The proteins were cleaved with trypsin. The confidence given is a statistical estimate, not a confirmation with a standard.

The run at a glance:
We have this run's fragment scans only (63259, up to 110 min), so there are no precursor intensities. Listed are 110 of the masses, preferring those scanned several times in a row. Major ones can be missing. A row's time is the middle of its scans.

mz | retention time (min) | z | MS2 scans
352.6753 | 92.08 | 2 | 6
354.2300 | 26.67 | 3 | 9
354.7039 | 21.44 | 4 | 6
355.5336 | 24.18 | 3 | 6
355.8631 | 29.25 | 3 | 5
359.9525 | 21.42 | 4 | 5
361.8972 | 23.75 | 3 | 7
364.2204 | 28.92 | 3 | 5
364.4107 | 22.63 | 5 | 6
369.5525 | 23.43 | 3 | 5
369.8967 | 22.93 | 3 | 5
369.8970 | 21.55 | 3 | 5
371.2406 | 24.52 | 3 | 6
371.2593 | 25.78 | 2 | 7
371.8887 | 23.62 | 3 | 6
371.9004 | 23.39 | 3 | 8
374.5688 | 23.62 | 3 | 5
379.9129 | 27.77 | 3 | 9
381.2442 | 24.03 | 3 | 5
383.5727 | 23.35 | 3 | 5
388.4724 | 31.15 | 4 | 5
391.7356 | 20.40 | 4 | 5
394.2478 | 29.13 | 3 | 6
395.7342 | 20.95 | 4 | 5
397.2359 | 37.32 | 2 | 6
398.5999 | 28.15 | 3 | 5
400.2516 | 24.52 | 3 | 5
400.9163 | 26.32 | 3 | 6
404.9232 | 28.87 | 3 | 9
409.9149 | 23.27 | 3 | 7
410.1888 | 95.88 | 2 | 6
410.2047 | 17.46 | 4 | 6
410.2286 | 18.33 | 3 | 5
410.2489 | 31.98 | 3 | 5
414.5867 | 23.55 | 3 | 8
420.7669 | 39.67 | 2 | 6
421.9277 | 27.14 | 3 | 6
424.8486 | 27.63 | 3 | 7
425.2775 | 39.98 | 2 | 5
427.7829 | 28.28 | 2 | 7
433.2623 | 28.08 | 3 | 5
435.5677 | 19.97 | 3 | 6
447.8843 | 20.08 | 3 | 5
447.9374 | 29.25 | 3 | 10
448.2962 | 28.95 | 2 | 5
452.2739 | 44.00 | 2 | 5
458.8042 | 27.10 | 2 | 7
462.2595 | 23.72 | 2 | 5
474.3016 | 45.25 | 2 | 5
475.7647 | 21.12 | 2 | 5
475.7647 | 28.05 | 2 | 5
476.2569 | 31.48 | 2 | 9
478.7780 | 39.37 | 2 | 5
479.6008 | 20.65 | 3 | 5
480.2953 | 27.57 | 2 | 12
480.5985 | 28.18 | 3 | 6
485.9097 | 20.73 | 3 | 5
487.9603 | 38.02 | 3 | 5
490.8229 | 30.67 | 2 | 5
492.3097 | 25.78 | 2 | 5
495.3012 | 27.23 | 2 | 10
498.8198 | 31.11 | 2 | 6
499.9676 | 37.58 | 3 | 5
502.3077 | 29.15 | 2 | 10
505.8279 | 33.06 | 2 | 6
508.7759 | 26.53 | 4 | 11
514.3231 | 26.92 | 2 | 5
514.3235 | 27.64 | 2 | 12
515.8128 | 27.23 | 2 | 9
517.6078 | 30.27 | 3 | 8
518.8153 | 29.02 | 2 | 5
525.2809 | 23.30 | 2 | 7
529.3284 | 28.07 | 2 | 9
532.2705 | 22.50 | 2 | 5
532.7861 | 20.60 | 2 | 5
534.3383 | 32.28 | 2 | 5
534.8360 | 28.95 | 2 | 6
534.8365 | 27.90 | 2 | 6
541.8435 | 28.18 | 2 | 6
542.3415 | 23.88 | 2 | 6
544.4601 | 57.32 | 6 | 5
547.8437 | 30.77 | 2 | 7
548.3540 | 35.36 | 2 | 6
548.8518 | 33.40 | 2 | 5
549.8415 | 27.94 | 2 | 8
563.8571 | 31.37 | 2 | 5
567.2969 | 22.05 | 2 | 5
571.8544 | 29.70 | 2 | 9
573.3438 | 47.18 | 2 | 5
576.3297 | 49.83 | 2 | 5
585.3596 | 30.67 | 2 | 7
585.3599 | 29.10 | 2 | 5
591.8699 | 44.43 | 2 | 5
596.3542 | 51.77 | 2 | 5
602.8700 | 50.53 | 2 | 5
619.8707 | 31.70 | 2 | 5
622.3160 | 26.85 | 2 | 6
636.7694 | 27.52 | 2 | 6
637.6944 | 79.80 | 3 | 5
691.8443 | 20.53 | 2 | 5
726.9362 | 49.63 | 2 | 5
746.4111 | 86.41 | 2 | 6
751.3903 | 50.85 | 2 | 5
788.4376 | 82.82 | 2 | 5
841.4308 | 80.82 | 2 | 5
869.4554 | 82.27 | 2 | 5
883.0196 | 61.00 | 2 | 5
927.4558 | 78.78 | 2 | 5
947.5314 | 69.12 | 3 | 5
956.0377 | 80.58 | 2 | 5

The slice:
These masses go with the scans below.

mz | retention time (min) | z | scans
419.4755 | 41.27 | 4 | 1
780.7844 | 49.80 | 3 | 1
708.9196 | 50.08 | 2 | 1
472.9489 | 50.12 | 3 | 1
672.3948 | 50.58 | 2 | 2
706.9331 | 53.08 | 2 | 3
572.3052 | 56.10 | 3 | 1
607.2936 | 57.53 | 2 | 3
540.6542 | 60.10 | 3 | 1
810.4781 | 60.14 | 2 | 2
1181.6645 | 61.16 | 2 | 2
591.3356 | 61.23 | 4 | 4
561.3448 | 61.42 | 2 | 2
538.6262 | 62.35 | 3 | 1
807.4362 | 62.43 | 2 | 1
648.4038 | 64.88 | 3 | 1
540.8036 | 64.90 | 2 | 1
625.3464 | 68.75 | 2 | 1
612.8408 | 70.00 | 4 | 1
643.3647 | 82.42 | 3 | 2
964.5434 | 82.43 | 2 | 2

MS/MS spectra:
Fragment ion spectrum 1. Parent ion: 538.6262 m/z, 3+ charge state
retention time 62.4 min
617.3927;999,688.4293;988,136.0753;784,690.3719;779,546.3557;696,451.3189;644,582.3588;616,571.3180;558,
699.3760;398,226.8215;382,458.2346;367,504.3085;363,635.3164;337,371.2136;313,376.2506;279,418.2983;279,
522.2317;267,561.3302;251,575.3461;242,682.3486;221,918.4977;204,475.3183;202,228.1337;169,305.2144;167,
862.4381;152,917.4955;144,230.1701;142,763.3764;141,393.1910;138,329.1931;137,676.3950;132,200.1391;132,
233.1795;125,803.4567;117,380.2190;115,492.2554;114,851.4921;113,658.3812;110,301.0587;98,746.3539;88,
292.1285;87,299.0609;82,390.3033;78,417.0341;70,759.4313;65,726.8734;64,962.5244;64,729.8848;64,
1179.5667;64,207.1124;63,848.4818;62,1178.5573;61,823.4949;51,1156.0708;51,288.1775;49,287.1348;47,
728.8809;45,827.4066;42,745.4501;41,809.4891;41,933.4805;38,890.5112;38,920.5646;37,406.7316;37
Peak identities: imm(Y) 136.0753; whole tag 305.2144; y3-CH4SO 329.1931; a1 390.3033; y3 393.1910; b1 418.2983; y4-CH4SO 458.2346; b2 475.3183; y4 522.2317; b3 546.3557; y5-CH4SO 571.3180; b4 617.3927; y5 635.3164; b5 688.4293; y6-CH4SO 699.3760; y6-NH3 746.3539; y6 763.3764; a6 823.4949; b6 851.4921; y7-CH4SO 862.4381; y8-CH4SO 933.4805; b7-NH3 962.5244; y11-H2O 1178.5573; y11-H2O isotope 1179.5667
Peptide matches:
1. [TMTpro]-IGAAAYQLEAM[Oxidation]R [high, 99%]

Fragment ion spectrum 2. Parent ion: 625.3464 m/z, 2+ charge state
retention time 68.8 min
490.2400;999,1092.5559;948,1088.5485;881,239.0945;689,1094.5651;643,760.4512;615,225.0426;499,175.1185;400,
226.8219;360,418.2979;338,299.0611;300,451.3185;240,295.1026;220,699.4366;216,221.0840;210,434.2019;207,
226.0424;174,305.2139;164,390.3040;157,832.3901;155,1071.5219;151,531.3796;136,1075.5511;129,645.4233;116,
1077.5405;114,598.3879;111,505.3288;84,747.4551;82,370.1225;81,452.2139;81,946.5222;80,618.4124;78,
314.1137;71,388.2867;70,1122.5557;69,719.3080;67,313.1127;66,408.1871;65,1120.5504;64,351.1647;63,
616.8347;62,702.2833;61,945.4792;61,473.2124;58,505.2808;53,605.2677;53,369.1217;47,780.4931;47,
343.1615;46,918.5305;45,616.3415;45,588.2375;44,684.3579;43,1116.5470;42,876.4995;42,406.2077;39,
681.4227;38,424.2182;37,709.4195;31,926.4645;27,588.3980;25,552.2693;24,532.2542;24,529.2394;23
Peak identities: y1 175.1185; whole tag 305.2139; internal LND 343.1615; a1 390.3040; y6-NH3^2 408.1871; b1 418.2979; y3-NH3 473.2124; y3 490.2400; internal LNDW 529.2394; b2 531.3796; y4-NH3 588.2375; y4 605.2677; precursor-H2O^2 616.3415; precursor-NH3^2 616.8347; b3 645.4233; y5-NH3 702.2833; y5 719.3080; b4 760.4512; y6 832.3901; a5 918.5305; b5 946.5222
Peptide matches:
1. [TMTpro]-ILNDWER [high, 99%]
Another precursor seems to contribute: [TMTpro]-LSLEEANQAMHGLR (3+), giving b2 505.3288; b3 618.4124; y6 684.3579; b4 747.4551; b5 876.4995; y8 926.4645

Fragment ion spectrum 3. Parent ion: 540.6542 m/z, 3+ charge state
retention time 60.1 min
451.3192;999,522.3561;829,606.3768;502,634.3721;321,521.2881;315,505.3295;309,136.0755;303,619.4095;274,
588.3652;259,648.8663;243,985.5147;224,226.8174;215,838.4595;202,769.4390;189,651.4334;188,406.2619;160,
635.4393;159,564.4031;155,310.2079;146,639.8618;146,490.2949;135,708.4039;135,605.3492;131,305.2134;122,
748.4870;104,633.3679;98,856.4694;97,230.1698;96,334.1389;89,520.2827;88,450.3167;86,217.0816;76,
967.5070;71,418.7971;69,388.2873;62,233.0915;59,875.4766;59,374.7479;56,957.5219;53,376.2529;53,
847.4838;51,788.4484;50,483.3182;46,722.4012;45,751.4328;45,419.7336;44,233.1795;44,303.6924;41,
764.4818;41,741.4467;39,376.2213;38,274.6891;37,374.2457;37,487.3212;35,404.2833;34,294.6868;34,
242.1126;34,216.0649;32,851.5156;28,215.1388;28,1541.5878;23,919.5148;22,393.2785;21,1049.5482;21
Peak identities: imm(Y) 136.0755; internal SE 217.0816; whole tag 305.2134; b1 406.2619; y1 451.3192; b2-H2O 487.3212; b2 505.3295; y2 522.3561; b3-H2O 588.3652; b3 606.3768; y3 635.4393; a4 741.4467; b4-H2O 751.4328; y4 764.4818; b4 769.4390; b5-H2O 838.4595; y5 851.5156; b5 856.4694; a6 957.5219; b6-H2O 967.5070; b6 985.5147
Peptide matches:
1. [TMTpro]-TVTYSELAK[TMTpro] [high, 99%]

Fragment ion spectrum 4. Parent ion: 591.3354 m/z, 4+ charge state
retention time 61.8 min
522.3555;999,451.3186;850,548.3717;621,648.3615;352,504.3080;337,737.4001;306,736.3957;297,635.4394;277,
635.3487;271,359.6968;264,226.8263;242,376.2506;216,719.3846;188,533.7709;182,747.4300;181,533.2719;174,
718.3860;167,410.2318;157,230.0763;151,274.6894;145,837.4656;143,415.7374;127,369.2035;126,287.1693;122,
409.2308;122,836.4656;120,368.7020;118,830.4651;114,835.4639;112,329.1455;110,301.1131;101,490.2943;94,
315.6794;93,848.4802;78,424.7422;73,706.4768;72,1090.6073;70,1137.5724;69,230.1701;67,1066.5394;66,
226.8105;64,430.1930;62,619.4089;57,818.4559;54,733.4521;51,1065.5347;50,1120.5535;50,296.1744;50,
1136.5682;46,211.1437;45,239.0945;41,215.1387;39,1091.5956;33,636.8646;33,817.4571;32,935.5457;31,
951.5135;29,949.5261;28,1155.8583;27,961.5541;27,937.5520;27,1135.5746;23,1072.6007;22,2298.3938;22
Peak identities: y2^2 274.6894; b1 376.2506; y1 451.3186; b2 490.2943; y2 548.3717; y3 619.4089; y9^2 636.8646; b4 648.3615; y4 733.4521; b5 747.4300; b6-H2O 830.4651; b6 848.4802; b7 961.5541; b8-H2O 1072.6007; b8 1090.6073
Peptide matches:
1. [TMTpro]-ANTGVTLEPINSQNAPK[TMTpro] [high, 99%]

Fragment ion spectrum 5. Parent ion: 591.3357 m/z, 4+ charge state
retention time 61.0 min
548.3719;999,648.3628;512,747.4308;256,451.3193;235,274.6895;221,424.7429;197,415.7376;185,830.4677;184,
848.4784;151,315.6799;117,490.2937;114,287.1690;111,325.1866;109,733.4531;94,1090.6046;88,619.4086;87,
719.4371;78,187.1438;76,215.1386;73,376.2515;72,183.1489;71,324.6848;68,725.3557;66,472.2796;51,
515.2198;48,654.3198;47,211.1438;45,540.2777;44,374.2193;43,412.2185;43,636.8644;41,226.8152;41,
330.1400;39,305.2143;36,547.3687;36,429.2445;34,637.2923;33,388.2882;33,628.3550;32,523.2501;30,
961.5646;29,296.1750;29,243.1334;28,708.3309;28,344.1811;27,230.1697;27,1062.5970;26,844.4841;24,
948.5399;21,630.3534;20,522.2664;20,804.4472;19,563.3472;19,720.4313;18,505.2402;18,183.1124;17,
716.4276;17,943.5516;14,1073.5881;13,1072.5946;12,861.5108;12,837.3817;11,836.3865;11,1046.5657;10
Same precursor as scan 4. Recurring here: that scan's b7, b8, y1, y2, y2^2, y3, y4 and y9^2.
Peak identities: internal PI-CO 183.1489; internal TL-CO 187.1438; internal PI 211.1438; internal TL 215.1386; internal LE 243.1334; y2^2 274.6895; whole tag 305.2143; internal PIN 325.1866; internal NSQ 330.1400; internal TLE 344.1811; b1 376.2515; internal PINS 412.2185; y1 451.3193; b2-H2O 472.2796; b2 490.2937; internal PINSQ 540.2777; y2 548.3719; a3 563.3472; y3 619.4086; y9-NH3^2 628.3550; b4-H2O 630.3534; y9^2 636.8644; b4 648.3628; internal PINSQN 654.3198; y4-NH3 716.4276; a5 719.4371; y4 733.4531; b5 747.4308; b6-H2O 830.4677; y5-NH3 844.4841; b6 848.4784; y5 861.5108; b7-H2O 943.5516; y6 948.5399; b7 961.5646; b8-H2O 1072.5946; b8-NH3 1073.5881; b8 1090.6046
Peptide matches:
1. [TMTpro]-ANTGVTLEPINSQNAPK[TMTpro] [high, 99%]

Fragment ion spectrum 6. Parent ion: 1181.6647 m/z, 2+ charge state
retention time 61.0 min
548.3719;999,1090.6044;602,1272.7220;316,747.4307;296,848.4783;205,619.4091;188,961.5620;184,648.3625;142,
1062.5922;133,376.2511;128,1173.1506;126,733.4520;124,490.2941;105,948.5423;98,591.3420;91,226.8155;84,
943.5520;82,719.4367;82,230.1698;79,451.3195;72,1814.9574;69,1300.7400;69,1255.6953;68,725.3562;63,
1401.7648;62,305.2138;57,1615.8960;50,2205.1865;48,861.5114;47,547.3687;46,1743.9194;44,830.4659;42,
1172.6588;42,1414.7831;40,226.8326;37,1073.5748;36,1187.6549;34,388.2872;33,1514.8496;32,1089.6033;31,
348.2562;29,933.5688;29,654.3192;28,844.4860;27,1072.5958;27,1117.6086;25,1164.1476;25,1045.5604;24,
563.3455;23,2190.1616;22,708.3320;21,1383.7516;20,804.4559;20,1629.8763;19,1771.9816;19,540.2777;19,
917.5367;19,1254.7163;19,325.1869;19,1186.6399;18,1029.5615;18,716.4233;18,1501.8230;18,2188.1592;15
Same neutral mass as scan 5, at another charge and at about the same time. The peaks in common include that scan's b7, b8, y1, y2, y3, y4, y5 and y6.
Peak identities: whole tag 305.2138; internal PIN 325.1869; a1 348.2562; b1 376.2511; y1 451.3195; b2 490.2941; internal PINSQ 540.2777; y2 548.3719; a3 563.3455; b3 591.3420; y3 619.4091; b4 648.3625; internal PINSQN 654.3192; y4-NH3 716.4233; a5 719.4367; y4 733.4520; b5 747.4307; b6-H2O 830.4659; y5-NH3 844.4860; b6 848.4783; y5 861.5114; a7 933.5688; b7-H2O 943.5520; y6 948.5423; b7 961.5620; y7-NH3 1045.5604; y7 1062.5922; b8-H2O 1072.5958; b8-NH3 1073.5748; b8 1090.6044; precursor-H2O^2 1172.6588; precursor-NH3^2 1173.1506; b9 1187.6549; y9-H2O 1254.7163; y9-NH3 1255.6953; y9 1272.7220; b10 1300.7400; y10-H2O 1383.7516; y10 1401.7648; b11 1414.7831; b12 1501.8230; y11 1514.8496; y12 1615.8960; b13 1629.8763; b14 1743.9194; y14 1771.9816; b15 1814.9574
Peptide matches:
1. [TMTpro]-ANTGVTLEPINSQNAPK[TMTpro] [high, 99%]

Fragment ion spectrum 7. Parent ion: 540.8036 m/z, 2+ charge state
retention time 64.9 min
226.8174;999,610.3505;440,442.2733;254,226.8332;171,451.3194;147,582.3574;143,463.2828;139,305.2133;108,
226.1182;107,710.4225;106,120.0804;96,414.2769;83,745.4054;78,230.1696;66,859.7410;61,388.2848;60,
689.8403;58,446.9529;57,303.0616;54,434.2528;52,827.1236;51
Peak identities: none made
Peptide matches: none found

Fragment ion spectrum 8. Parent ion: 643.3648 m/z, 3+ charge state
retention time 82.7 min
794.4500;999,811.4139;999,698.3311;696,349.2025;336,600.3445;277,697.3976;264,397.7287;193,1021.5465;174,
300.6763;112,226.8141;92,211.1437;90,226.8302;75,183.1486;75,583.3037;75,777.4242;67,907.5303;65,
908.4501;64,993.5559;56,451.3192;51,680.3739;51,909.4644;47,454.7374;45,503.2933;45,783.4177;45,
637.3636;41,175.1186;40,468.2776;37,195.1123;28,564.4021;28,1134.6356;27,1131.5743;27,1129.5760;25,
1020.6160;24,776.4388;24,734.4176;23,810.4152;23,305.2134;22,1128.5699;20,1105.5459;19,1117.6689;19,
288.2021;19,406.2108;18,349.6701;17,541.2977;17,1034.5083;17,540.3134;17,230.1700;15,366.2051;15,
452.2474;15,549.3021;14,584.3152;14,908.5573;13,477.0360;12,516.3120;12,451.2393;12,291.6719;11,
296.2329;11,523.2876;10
Peak identities: y1 175.1186; internal LP-CO 183.1486; internal PP 195.1123; internal LP 211.1437; y6-H2O^2 291.6719; y6^2 300.6763; whole tag 305.2134; y7^2 349.2025; y8^2 397.7287; internal PPGTV 452.2474; b1 468.2776; y5 503.2933; internal PPGTVA 523.2876; internal PPPGTV 549.3021; b2 583.3037; y6 600.3445; precursor-H2O^3 637.3636; y7-NH3 680.3739; y7 697.3976; b3 698.3311; y8-H2O 776.4388; y8-NH3 777.4242; a4 783.4177; y8 794.4500; b4 811.4139; y9 907.5303; a6 993.5559; y10 1020.6160; b6 1021.5465; y11 1117.6689; b7 1134.6356
Peptide matches:
1. [TMTpro]-YDDLPLLPPPGTVAR [high, 99%]

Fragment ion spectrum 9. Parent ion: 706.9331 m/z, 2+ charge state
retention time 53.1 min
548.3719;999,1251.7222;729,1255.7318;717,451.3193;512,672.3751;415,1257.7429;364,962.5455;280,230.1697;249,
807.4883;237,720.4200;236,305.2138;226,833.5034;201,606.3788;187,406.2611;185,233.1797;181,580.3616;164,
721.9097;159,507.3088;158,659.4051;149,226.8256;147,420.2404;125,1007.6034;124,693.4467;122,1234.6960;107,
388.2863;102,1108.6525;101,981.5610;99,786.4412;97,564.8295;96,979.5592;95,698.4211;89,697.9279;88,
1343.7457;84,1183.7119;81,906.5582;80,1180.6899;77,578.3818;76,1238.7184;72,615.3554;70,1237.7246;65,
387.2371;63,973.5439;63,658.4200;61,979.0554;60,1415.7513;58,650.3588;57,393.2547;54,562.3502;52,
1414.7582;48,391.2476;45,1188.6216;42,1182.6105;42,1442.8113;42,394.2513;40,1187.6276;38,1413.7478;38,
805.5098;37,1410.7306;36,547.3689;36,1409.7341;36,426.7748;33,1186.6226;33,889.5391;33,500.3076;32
Peak identities: whole tag 305.2138; b1 406.2611; y1 451.3193; b2 507.3088; y2-H2O 562.3502; a3 578.3818; y2 580.3616; b3 606.3788; y3 693.4467; precursor-H2O^2 697.9279; precursor-NH3^2 698.4211; b4 720.4200; a5 805.5098; y4 807.4883; b5 833.5034; y5 906.5582; b6 962.5455; y6 1007.6034
Peptide matches:
1. [TMTpro]-TTVNLEK[TMTpro] [fairly high, 95%]

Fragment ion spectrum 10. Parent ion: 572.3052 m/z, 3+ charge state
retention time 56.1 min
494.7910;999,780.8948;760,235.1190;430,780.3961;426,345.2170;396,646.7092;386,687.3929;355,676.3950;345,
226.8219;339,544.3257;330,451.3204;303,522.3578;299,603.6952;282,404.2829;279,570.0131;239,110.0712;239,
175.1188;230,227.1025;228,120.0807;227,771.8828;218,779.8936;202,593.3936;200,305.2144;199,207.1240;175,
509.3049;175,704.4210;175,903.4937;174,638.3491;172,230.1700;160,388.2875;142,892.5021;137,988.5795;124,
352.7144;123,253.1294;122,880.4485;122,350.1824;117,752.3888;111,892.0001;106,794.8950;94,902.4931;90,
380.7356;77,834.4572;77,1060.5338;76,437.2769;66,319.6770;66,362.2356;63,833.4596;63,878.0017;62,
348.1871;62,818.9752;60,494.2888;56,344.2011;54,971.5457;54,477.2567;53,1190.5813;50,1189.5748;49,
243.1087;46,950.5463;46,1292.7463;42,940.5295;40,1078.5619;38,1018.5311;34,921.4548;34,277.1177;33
Peak identities: imm(F) 120.0807; y1 175.1188; whole tag 305.2144; y5-NH3^2 344.2011; y5^2 352.7144; b1 362.2356; y3-NH3 477.2567; y3 494.2888; b2 509.3049; b3 638.3491; y5-NH3 687.3929; y5 704.4210; b5 752.3888; b6 880.4485; y9-NH3 1060.5338; y10-NH3 1189.5748; y10-NH3 isotope 1190.5813
Peptide matches:
1. [TMTpro]-GFEGGQMPLYRR [high, 99%]

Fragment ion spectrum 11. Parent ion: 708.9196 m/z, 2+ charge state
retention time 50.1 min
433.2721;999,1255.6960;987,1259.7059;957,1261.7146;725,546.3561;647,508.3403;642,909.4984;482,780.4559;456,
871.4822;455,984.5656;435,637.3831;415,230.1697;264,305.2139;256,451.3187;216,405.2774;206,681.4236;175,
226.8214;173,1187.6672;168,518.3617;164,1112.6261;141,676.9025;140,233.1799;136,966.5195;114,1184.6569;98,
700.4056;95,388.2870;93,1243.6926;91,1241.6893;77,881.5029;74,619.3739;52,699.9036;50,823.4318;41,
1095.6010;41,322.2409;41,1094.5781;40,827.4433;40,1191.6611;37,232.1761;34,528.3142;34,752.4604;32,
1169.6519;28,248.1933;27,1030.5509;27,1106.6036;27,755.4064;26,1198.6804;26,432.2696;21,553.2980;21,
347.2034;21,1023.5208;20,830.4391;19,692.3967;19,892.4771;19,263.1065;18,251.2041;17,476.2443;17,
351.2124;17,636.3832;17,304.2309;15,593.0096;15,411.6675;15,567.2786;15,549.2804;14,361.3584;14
Peak identities: whole tag 305.2139; a1 405.2774; b1 433.2721; y1 451.3187; y2 508.3403; a2 518.3617; b2 546.3561; y3-H2O 619.3739; y3 637.3831; a3 681.4236; b3-NH3 692.3967; precursor-NH3^2 700.4056; a4 752.4604; b4 780.4559; y5 871.4822; a5 881.5029; b5-NH3 892.4771; b5 909.4984; b6 966.5195; y6 984.5656
Peptide matches:
1. [TMTpro]-QLYAEGK[TMTpro] [fairly high, 95%]

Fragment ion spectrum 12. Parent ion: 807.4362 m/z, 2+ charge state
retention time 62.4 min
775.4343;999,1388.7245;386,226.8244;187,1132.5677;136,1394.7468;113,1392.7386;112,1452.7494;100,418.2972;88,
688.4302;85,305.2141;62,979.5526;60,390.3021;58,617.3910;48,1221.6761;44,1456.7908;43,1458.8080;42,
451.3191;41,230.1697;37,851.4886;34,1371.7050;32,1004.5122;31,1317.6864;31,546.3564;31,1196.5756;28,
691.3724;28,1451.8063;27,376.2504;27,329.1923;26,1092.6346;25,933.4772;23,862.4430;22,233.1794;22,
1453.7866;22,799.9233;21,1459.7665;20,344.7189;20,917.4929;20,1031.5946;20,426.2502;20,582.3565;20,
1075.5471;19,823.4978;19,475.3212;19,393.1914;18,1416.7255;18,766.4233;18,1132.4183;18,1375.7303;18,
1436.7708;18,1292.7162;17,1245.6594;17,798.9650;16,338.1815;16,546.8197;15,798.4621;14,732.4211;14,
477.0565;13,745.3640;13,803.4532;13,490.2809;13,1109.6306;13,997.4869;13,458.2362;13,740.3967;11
The same neutral mass as scan 1, in a different charge state and at about the same time. The peaks in common include scan 1's b1, b2, b3, b4, b5, b6 and y3.
Peak identities: whole tag 305.2141; y3-CH4SO 329.1923; a1 390.3021; y3 393.1914; b1 418.2972; y4-CH4SO 458.2362; b2 475.3212; b3 546.3564; b4 617.3910; b5 688.4302; y6-H2O 745.3640; precursor-CH4SO^2 775.4343; a6 823.4978; b6 851.4886; y7-CH4SO 862.4430; y8-CH4SO 933.4772; b7 979.5526; y8 997.4869; y9-CH4SO 1004.5122; y10-CH4SO 1075.5471; b8 1092.6346; y11-CH4SO 1132.5677; y11 1196.5756; b9 1221.6761; b10 1292.7162
Peptide matches:
1. [TMTpro]-IGAAAYQLEAM[Oxidation]R [high, 99%]

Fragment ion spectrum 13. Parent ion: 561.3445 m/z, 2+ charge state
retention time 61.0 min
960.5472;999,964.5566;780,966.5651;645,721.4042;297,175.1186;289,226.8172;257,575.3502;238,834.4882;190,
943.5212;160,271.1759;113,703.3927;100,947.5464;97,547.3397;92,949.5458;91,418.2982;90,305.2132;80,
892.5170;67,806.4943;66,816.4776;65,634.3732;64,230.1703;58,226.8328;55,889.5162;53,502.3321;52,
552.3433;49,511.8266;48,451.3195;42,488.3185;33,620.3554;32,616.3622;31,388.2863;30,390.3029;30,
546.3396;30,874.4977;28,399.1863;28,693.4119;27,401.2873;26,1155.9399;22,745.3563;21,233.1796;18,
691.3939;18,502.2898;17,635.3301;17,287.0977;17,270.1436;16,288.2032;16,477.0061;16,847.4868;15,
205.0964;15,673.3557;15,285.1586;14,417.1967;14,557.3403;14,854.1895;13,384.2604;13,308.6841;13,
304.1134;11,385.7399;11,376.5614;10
Peak identities: y1 175.1186; y2-NH3 271.1759; y2 288.2032; internal ESS 304.1134; whole tag 305.2132; y3-NH3 384.2604; a1 390.3029; y3 401.2873; internal ESSI 417.1967; b1 418.2982; y4 488.3185; b2 547.3397; precursor-H2O^2 552.3433; y5-H2O 557.3403; y5 575.3502; b3-H2O 616.3622; b3 634.3732; a4 693.4119; b4-H2O 703.3927; b4 721.4042; a5 806.4943; b5-H2O 816.4776; b5 834.4882
Peptide matches:
1. [TMTpro]-IESSILR [fairly high, 95%]

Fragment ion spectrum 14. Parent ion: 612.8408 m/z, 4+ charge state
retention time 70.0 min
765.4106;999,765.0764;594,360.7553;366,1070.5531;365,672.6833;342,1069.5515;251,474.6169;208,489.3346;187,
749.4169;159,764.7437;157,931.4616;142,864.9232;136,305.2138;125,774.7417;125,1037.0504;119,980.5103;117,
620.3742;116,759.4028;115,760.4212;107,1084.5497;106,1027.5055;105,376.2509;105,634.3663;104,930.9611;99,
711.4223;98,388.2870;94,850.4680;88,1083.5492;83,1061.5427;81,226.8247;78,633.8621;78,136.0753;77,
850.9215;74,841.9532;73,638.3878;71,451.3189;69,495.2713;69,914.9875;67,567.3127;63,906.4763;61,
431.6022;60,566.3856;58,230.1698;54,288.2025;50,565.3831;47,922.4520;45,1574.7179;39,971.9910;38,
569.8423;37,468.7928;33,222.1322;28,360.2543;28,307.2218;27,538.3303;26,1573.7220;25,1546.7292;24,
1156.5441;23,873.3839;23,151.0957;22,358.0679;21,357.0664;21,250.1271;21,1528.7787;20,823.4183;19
Peak identities: imm(Y) 136.0753; whole tag 305.2138; y3^2 360.7553; b1 376.2509; y8^3 431.6022; y1 451.3189; y5^2 468.7928; y9^3 474.6169; b2 489.3346; y6-NH3^2 538.3303; y11^3 567.3127; b3 620.3742; y8-NH3^2 638.3878; y9^2 711.4223; b4 749.4169; y10-NH3^2 760.4212; y11-NH3^2 841.9532; y11^2 850.4680; b12^2 864.9232; y12-NH3^2 906.4763; y12^2 914.9875; y13-NH3^2 971.9910; y13^2 980.5103; b6 1027.5055; y14^2 1037.0504; b7 1156.5441
Peptide matches:
1. [TMTpro]-ALMEYDESLRSELRK[TMTpro] [high, 99%]

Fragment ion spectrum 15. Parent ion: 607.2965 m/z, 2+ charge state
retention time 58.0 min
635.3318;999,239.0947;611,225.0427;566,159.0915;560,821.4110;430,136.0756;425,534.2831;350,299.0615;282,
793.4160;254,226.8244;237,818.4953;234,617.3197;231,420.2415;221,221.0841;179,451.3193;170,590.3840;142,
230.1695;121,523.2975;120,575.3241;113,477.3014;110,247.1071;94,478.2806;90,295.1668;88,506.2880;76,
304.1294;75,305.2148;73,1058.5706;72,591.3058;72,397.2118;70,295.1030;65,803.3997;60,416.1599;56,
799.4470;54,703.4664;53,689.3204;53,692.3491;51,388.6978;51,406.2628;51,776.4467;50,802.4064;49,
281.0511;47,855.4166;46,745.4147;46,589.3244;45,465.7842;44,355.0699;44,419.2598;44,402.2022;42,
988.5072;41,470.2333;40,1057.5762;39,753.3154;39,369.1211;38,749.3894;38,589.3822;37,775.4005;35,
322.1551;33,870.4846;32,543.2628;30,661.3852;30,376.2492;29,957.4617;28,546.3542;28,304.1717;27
Peak identities: none made
Peptide matches: no reliable match

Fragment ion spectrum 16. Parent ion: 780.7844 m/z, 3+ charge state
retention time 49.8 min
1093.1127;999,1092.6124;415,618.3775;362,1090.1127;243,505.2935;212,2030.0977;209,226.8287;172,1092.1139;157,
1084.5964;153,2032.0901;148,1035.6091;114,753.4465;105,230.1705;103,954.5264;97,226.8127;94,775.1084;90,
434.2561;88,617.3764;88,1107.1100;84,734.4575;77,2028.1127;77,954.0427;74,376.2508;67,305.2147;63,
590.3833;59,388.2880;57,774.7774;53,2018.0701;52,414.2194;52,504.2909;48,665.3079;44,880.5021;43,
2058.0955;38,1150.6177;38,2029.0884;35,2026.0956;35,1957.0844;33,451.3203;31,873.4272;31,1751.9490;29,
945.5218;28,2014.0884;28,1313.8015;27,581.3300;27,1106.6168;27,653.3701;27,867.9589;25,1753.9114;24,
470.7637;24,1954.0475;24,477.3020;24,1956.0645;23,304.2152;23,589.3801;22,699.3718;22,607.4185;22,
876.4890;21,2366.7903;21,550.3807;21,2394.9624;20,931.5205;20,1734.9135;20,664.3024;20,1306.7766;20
Peak identities: y2^2 304.2152; whole tag 305.2147; b1 434.2561; y1 451.3203; b2 581.3300; y2-NH3 590.3833; y2 607.4185; b5^2 653.3701; y7^2 734.4575; precursor-H2O^3 774.7774; precursor-NH3^3 775.1084; b4 873.4272; y9^2 880.5021; b10^2 945.5218; y10^2 954.0427; y6 1035.6091
Peptide matches:
1. [TMTpro]-EFYEK[TMTpro]PTTERK[TMTpro] [fairly high, 90%]

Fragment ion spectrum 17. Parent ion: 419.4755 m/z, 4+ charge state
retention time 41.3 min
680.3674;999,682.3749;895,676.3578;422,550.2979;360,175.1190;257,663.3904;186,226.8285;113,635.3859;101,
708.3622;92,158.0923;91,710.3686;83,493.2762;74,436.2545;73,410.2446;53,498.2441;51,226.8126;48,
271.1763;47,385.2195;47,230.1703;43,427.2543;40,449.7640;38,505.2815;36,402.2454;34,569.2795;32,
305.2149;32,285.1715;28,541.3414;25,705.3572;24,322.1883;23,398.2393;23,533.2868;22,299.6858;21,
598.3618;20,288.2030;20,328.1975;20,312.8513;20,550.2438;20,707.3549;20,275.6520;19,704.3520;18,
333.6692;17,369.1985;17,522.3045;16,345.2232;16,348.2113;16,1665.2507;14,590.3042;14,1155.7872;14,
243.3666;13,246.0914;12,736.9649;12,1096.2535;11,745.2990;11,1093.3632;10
Peak identities: y1-NH3 158.0923; y1 175.1190; b2^2 271.1763; b3^2 299.6858; whole tag 305.2149; y6^2 333.6692; b4^2 348.2113; y3 369.1985; y4 498.2441; b6^2 505.2815; b2 541.3414; y5 569.2795; b3 598.3618
Peptide matches:
1. [TMTpro]-VHGPWQPAEGHR [fairly high, 90%]

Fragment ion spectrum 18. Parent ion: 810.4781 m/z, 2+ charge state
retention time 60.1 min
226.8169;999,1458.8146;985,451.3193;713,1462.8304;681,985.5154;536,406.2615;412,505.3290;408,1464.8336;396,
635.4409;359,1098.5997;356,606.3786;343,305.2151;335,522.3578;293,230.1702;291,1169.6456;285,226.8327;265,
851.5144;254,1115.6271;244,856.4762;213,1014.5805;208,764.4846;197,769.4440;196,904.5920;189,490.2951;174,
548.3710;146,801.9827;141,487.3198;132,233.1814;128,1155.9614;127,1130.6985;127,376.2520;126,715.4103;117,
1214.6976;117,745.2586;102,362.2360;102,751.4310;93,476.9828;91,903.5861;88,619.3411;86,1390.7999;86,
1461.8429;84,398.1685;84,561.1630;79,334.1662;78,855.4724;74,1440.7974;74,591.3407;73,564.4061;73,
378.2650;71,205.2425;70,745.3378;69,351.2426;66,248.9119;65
The same neutral mass as scan 3, in a different charge state and at about the same time. The peaks in common include that scan's b4, b5, b6, y1, y2, y3, y4 and y5.
Peak identities: whole tag 305.2151; a1 378.2650; b1 406.2615; y1 451.3193; b2-H2O 487.3198; b2 505.3290; y2 522.3578; b3 606.3786; y3 635.4409; b4-H2O 751.4310; y4 764.4846; b4 769.4440; y5 851.5144; b5 856.4762; b6 985.5154; y6 1014.5805; b7 1098.5997; y7 1115.6271; b8 1169.6456; y8 1214.6976
Peptide matches:
1. [TMTpro]-TVTYSELAK[TMTpro] [high, 99%]

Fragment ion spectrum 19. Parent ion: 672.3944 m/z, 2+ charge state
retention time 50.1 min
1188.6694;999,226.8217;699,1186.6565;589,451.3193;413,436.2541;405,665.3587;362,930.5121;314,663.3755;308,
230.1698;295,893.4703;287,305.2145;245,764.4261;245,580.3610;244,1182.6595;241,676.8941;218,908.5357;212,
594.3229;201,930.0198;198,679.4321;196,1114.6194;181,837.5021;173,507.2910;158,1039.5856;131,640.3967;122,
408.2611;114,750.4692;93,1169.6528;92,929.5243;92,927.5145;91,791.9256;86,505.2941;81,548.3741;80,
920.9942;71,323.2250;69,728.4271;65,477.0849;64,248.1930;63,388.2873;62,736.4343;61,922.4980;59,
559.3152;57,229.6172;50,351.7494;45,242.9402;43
Peak identities: whole tag 305.2145; a1 408.2611; b1 436.2541; y1 451.3193; b2 507.2910; y2 580.3610; b3 594.3229; b4 665.3587; y3 679.4321; a5 736.4343; y4 750.4692; b5 764.4261; y5 837.5021; b6 893.4703; y6 908.5357
Peptide matches:
1. [TMTpro]-MASAVEK[TMTpro] [high, 99%]

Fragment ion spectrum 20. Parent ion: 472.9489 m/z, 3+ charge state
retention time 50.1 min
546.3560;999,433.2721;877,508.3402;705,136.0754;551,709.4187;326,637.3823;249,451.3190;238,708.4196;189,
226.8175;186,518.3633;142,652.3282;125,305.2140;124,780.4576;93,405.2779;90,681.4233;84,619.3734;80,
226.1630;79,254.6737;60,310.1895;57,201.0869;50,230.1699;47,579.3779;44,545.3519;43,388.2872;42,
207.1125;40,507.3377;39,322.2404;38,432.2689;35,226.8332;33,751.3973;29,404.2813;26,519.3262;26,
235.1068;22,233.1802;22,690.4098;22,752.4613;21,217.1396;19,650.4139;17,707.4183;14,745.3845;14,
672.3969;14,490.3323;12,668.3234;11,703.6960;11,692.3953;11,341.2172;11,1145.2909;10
The same neutral mass as scan 11, at another charge and at about the same time. The peaks in common include scan 11's b1, b2, b4, y1, y2 and y3.
Peak identities: imm(Y) 136.0754; internal AE 201.0869; internal YA-CO 207.1125; y1^2 226.1630; internal YA 235.1068; y2^2 254.6737; whole tag 305.2140; y3-H2O^2 310.1895; a1 405.2779; b1 433.2721; y1 451.3190; y2-H2O 490.3323; y2 508.3402; a2 518.3633; b2 546.3560; y3-H2O 619.3734; y3 637.3823; a3 681.4233; y4-H2O 690.4098; b3-NH3 692.3953; y4 708.4196; b3 709.4187; a4 752.4613; b4 780.4576
Peptide matches:
1. [TMTpro]-QLYAEGK[TMTpro] [high, 99%]

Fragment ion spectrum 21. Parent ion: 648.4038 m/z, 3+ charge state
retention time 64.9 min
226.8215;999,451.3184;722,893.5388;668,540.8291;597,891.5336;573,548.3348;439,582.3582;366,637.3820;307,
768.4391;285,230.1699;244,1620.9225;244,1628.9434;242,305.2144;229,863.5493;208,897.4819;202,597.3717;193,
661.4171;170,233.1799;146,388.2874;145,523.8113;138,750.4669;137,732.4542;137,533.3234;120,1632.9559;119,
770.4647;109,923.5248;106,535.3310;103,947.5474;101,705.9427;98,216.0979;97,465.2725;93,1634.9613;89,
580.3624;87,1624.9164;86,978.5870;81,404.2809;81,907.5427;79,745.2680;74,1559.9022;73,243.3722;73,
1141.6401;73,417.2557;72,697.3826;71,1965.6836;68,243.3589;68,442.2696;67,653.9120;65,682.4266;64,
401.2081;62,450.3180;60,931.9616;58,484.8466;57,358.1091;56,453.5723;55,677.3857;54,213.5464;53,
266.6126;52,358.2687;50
Peak identities: whole tag 305.2144; b1 404.2809; y1 451.3184; b2 533.3234; b4^2 540.8291; y2 580.3624; b5^2 597.3717; y3 637.3820; b6^2 653.9120; internal K[TMTpro]DL 661.4171; b7^2 682.4266; y7^2 705.9427; y4-H2O 732.4542; y4 750.4669; y8^2 770.4647; y5 863.5493
Peptide matches:
1. [TMTpro]-VEK[TMTpro]DLLGEK[TMTpro] [high, 99%]

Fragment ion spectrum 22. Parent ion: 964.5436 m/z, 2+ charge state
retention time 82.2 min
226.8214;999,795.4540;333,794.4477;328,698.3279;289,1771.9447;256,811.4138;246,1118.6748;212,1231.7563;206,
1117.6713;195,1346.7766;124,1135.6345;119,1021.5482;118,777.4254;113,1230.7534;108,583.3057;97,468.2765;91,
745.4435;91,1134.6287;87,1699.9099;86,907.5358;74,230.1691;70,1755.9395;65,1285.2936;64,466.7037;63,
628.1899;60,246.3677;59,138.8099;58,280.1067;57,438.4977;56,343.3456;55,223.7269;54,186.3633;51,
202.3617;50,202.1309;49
The same neutral mass as scan 8, in a different charge state and at about the same time. The peaks in common include that scan's b2, b3, b4, b6, b7, y8, y9 and y11.
Peak identities: b1 468.2765; b2 583.3057; b3 698.3279; y8-NH3 777.4254; y8 794.4477; y8 isotope 795.4540; b4 811.4138; y9 907.5358; b6 1021.5482; y11 1117.6713; y11 isotope 1118.6748; b7 1134.6287; b7 isotope 1135.6345; y12 1230.7534
Peptide matches:
1. [TMTpro]-YDDLPLLPPPGTVAR [fairly high, 90%]

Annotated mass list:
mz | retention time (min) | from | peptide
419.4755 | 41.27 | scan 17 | [TMTpro]-VHGPWQPAEGHR
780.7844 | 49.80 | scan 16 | [TMTpro]-EFYEK[TMTpro]PTTERK[TMTpro]
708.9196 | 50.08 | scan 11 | [TMTpro]-QLYAEGK[TMTpro]
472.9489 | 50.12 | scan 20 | [TMTpro]-QLYAEGK[TMTpro]
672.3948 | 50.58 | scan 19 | [TMTpro]-MASAVEK[TMTpro]
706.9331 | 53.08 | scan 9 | [TMTpro]-TTVNLEK[TMTpro]
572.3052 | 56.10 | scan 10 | [TMTpro]-GFEGGQMPLYRR
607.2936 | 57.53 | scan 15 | unknown
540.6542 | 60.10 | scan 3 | [TMTpro]-TVTYSELAK[TMTpro]
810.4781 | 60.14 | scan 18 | [TMTpro]-TVTYSELAK[TMTpro]
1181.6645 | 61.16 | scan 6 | [TMTpro]-ANTGVTLEPINSQNAPK[TMTpro]
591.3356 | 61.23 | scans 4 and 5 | [TMTpro]-ANTGVTLEPINSQNAPK[TMTpro]
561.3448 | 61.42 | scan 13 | [TMTpro]-IESSILR
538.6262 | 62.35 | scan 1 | [TMTpro]-IGAAAYQLEAM[Oxidation]R
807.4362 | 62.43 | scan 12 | [TMTpro]-IGAAAYQLEAM[Oxidation]R
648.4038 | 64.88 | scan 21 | [TMTpro]-VEK[TMTpro]DLLGEK[TMTpro]
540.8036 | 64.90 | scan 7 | unknown
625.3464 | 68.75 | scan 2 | [TMTpro]-ILNDWER
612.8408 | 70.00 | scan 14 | [TMTpro]-ALMEYDESLRSELRK[TMTpro]
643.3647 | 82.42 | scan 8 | [TMTpro]-YDDLPLLPPPGTVAR
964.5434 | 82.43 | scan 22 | [TMTpro]-YDDLPLLPPPGTVAR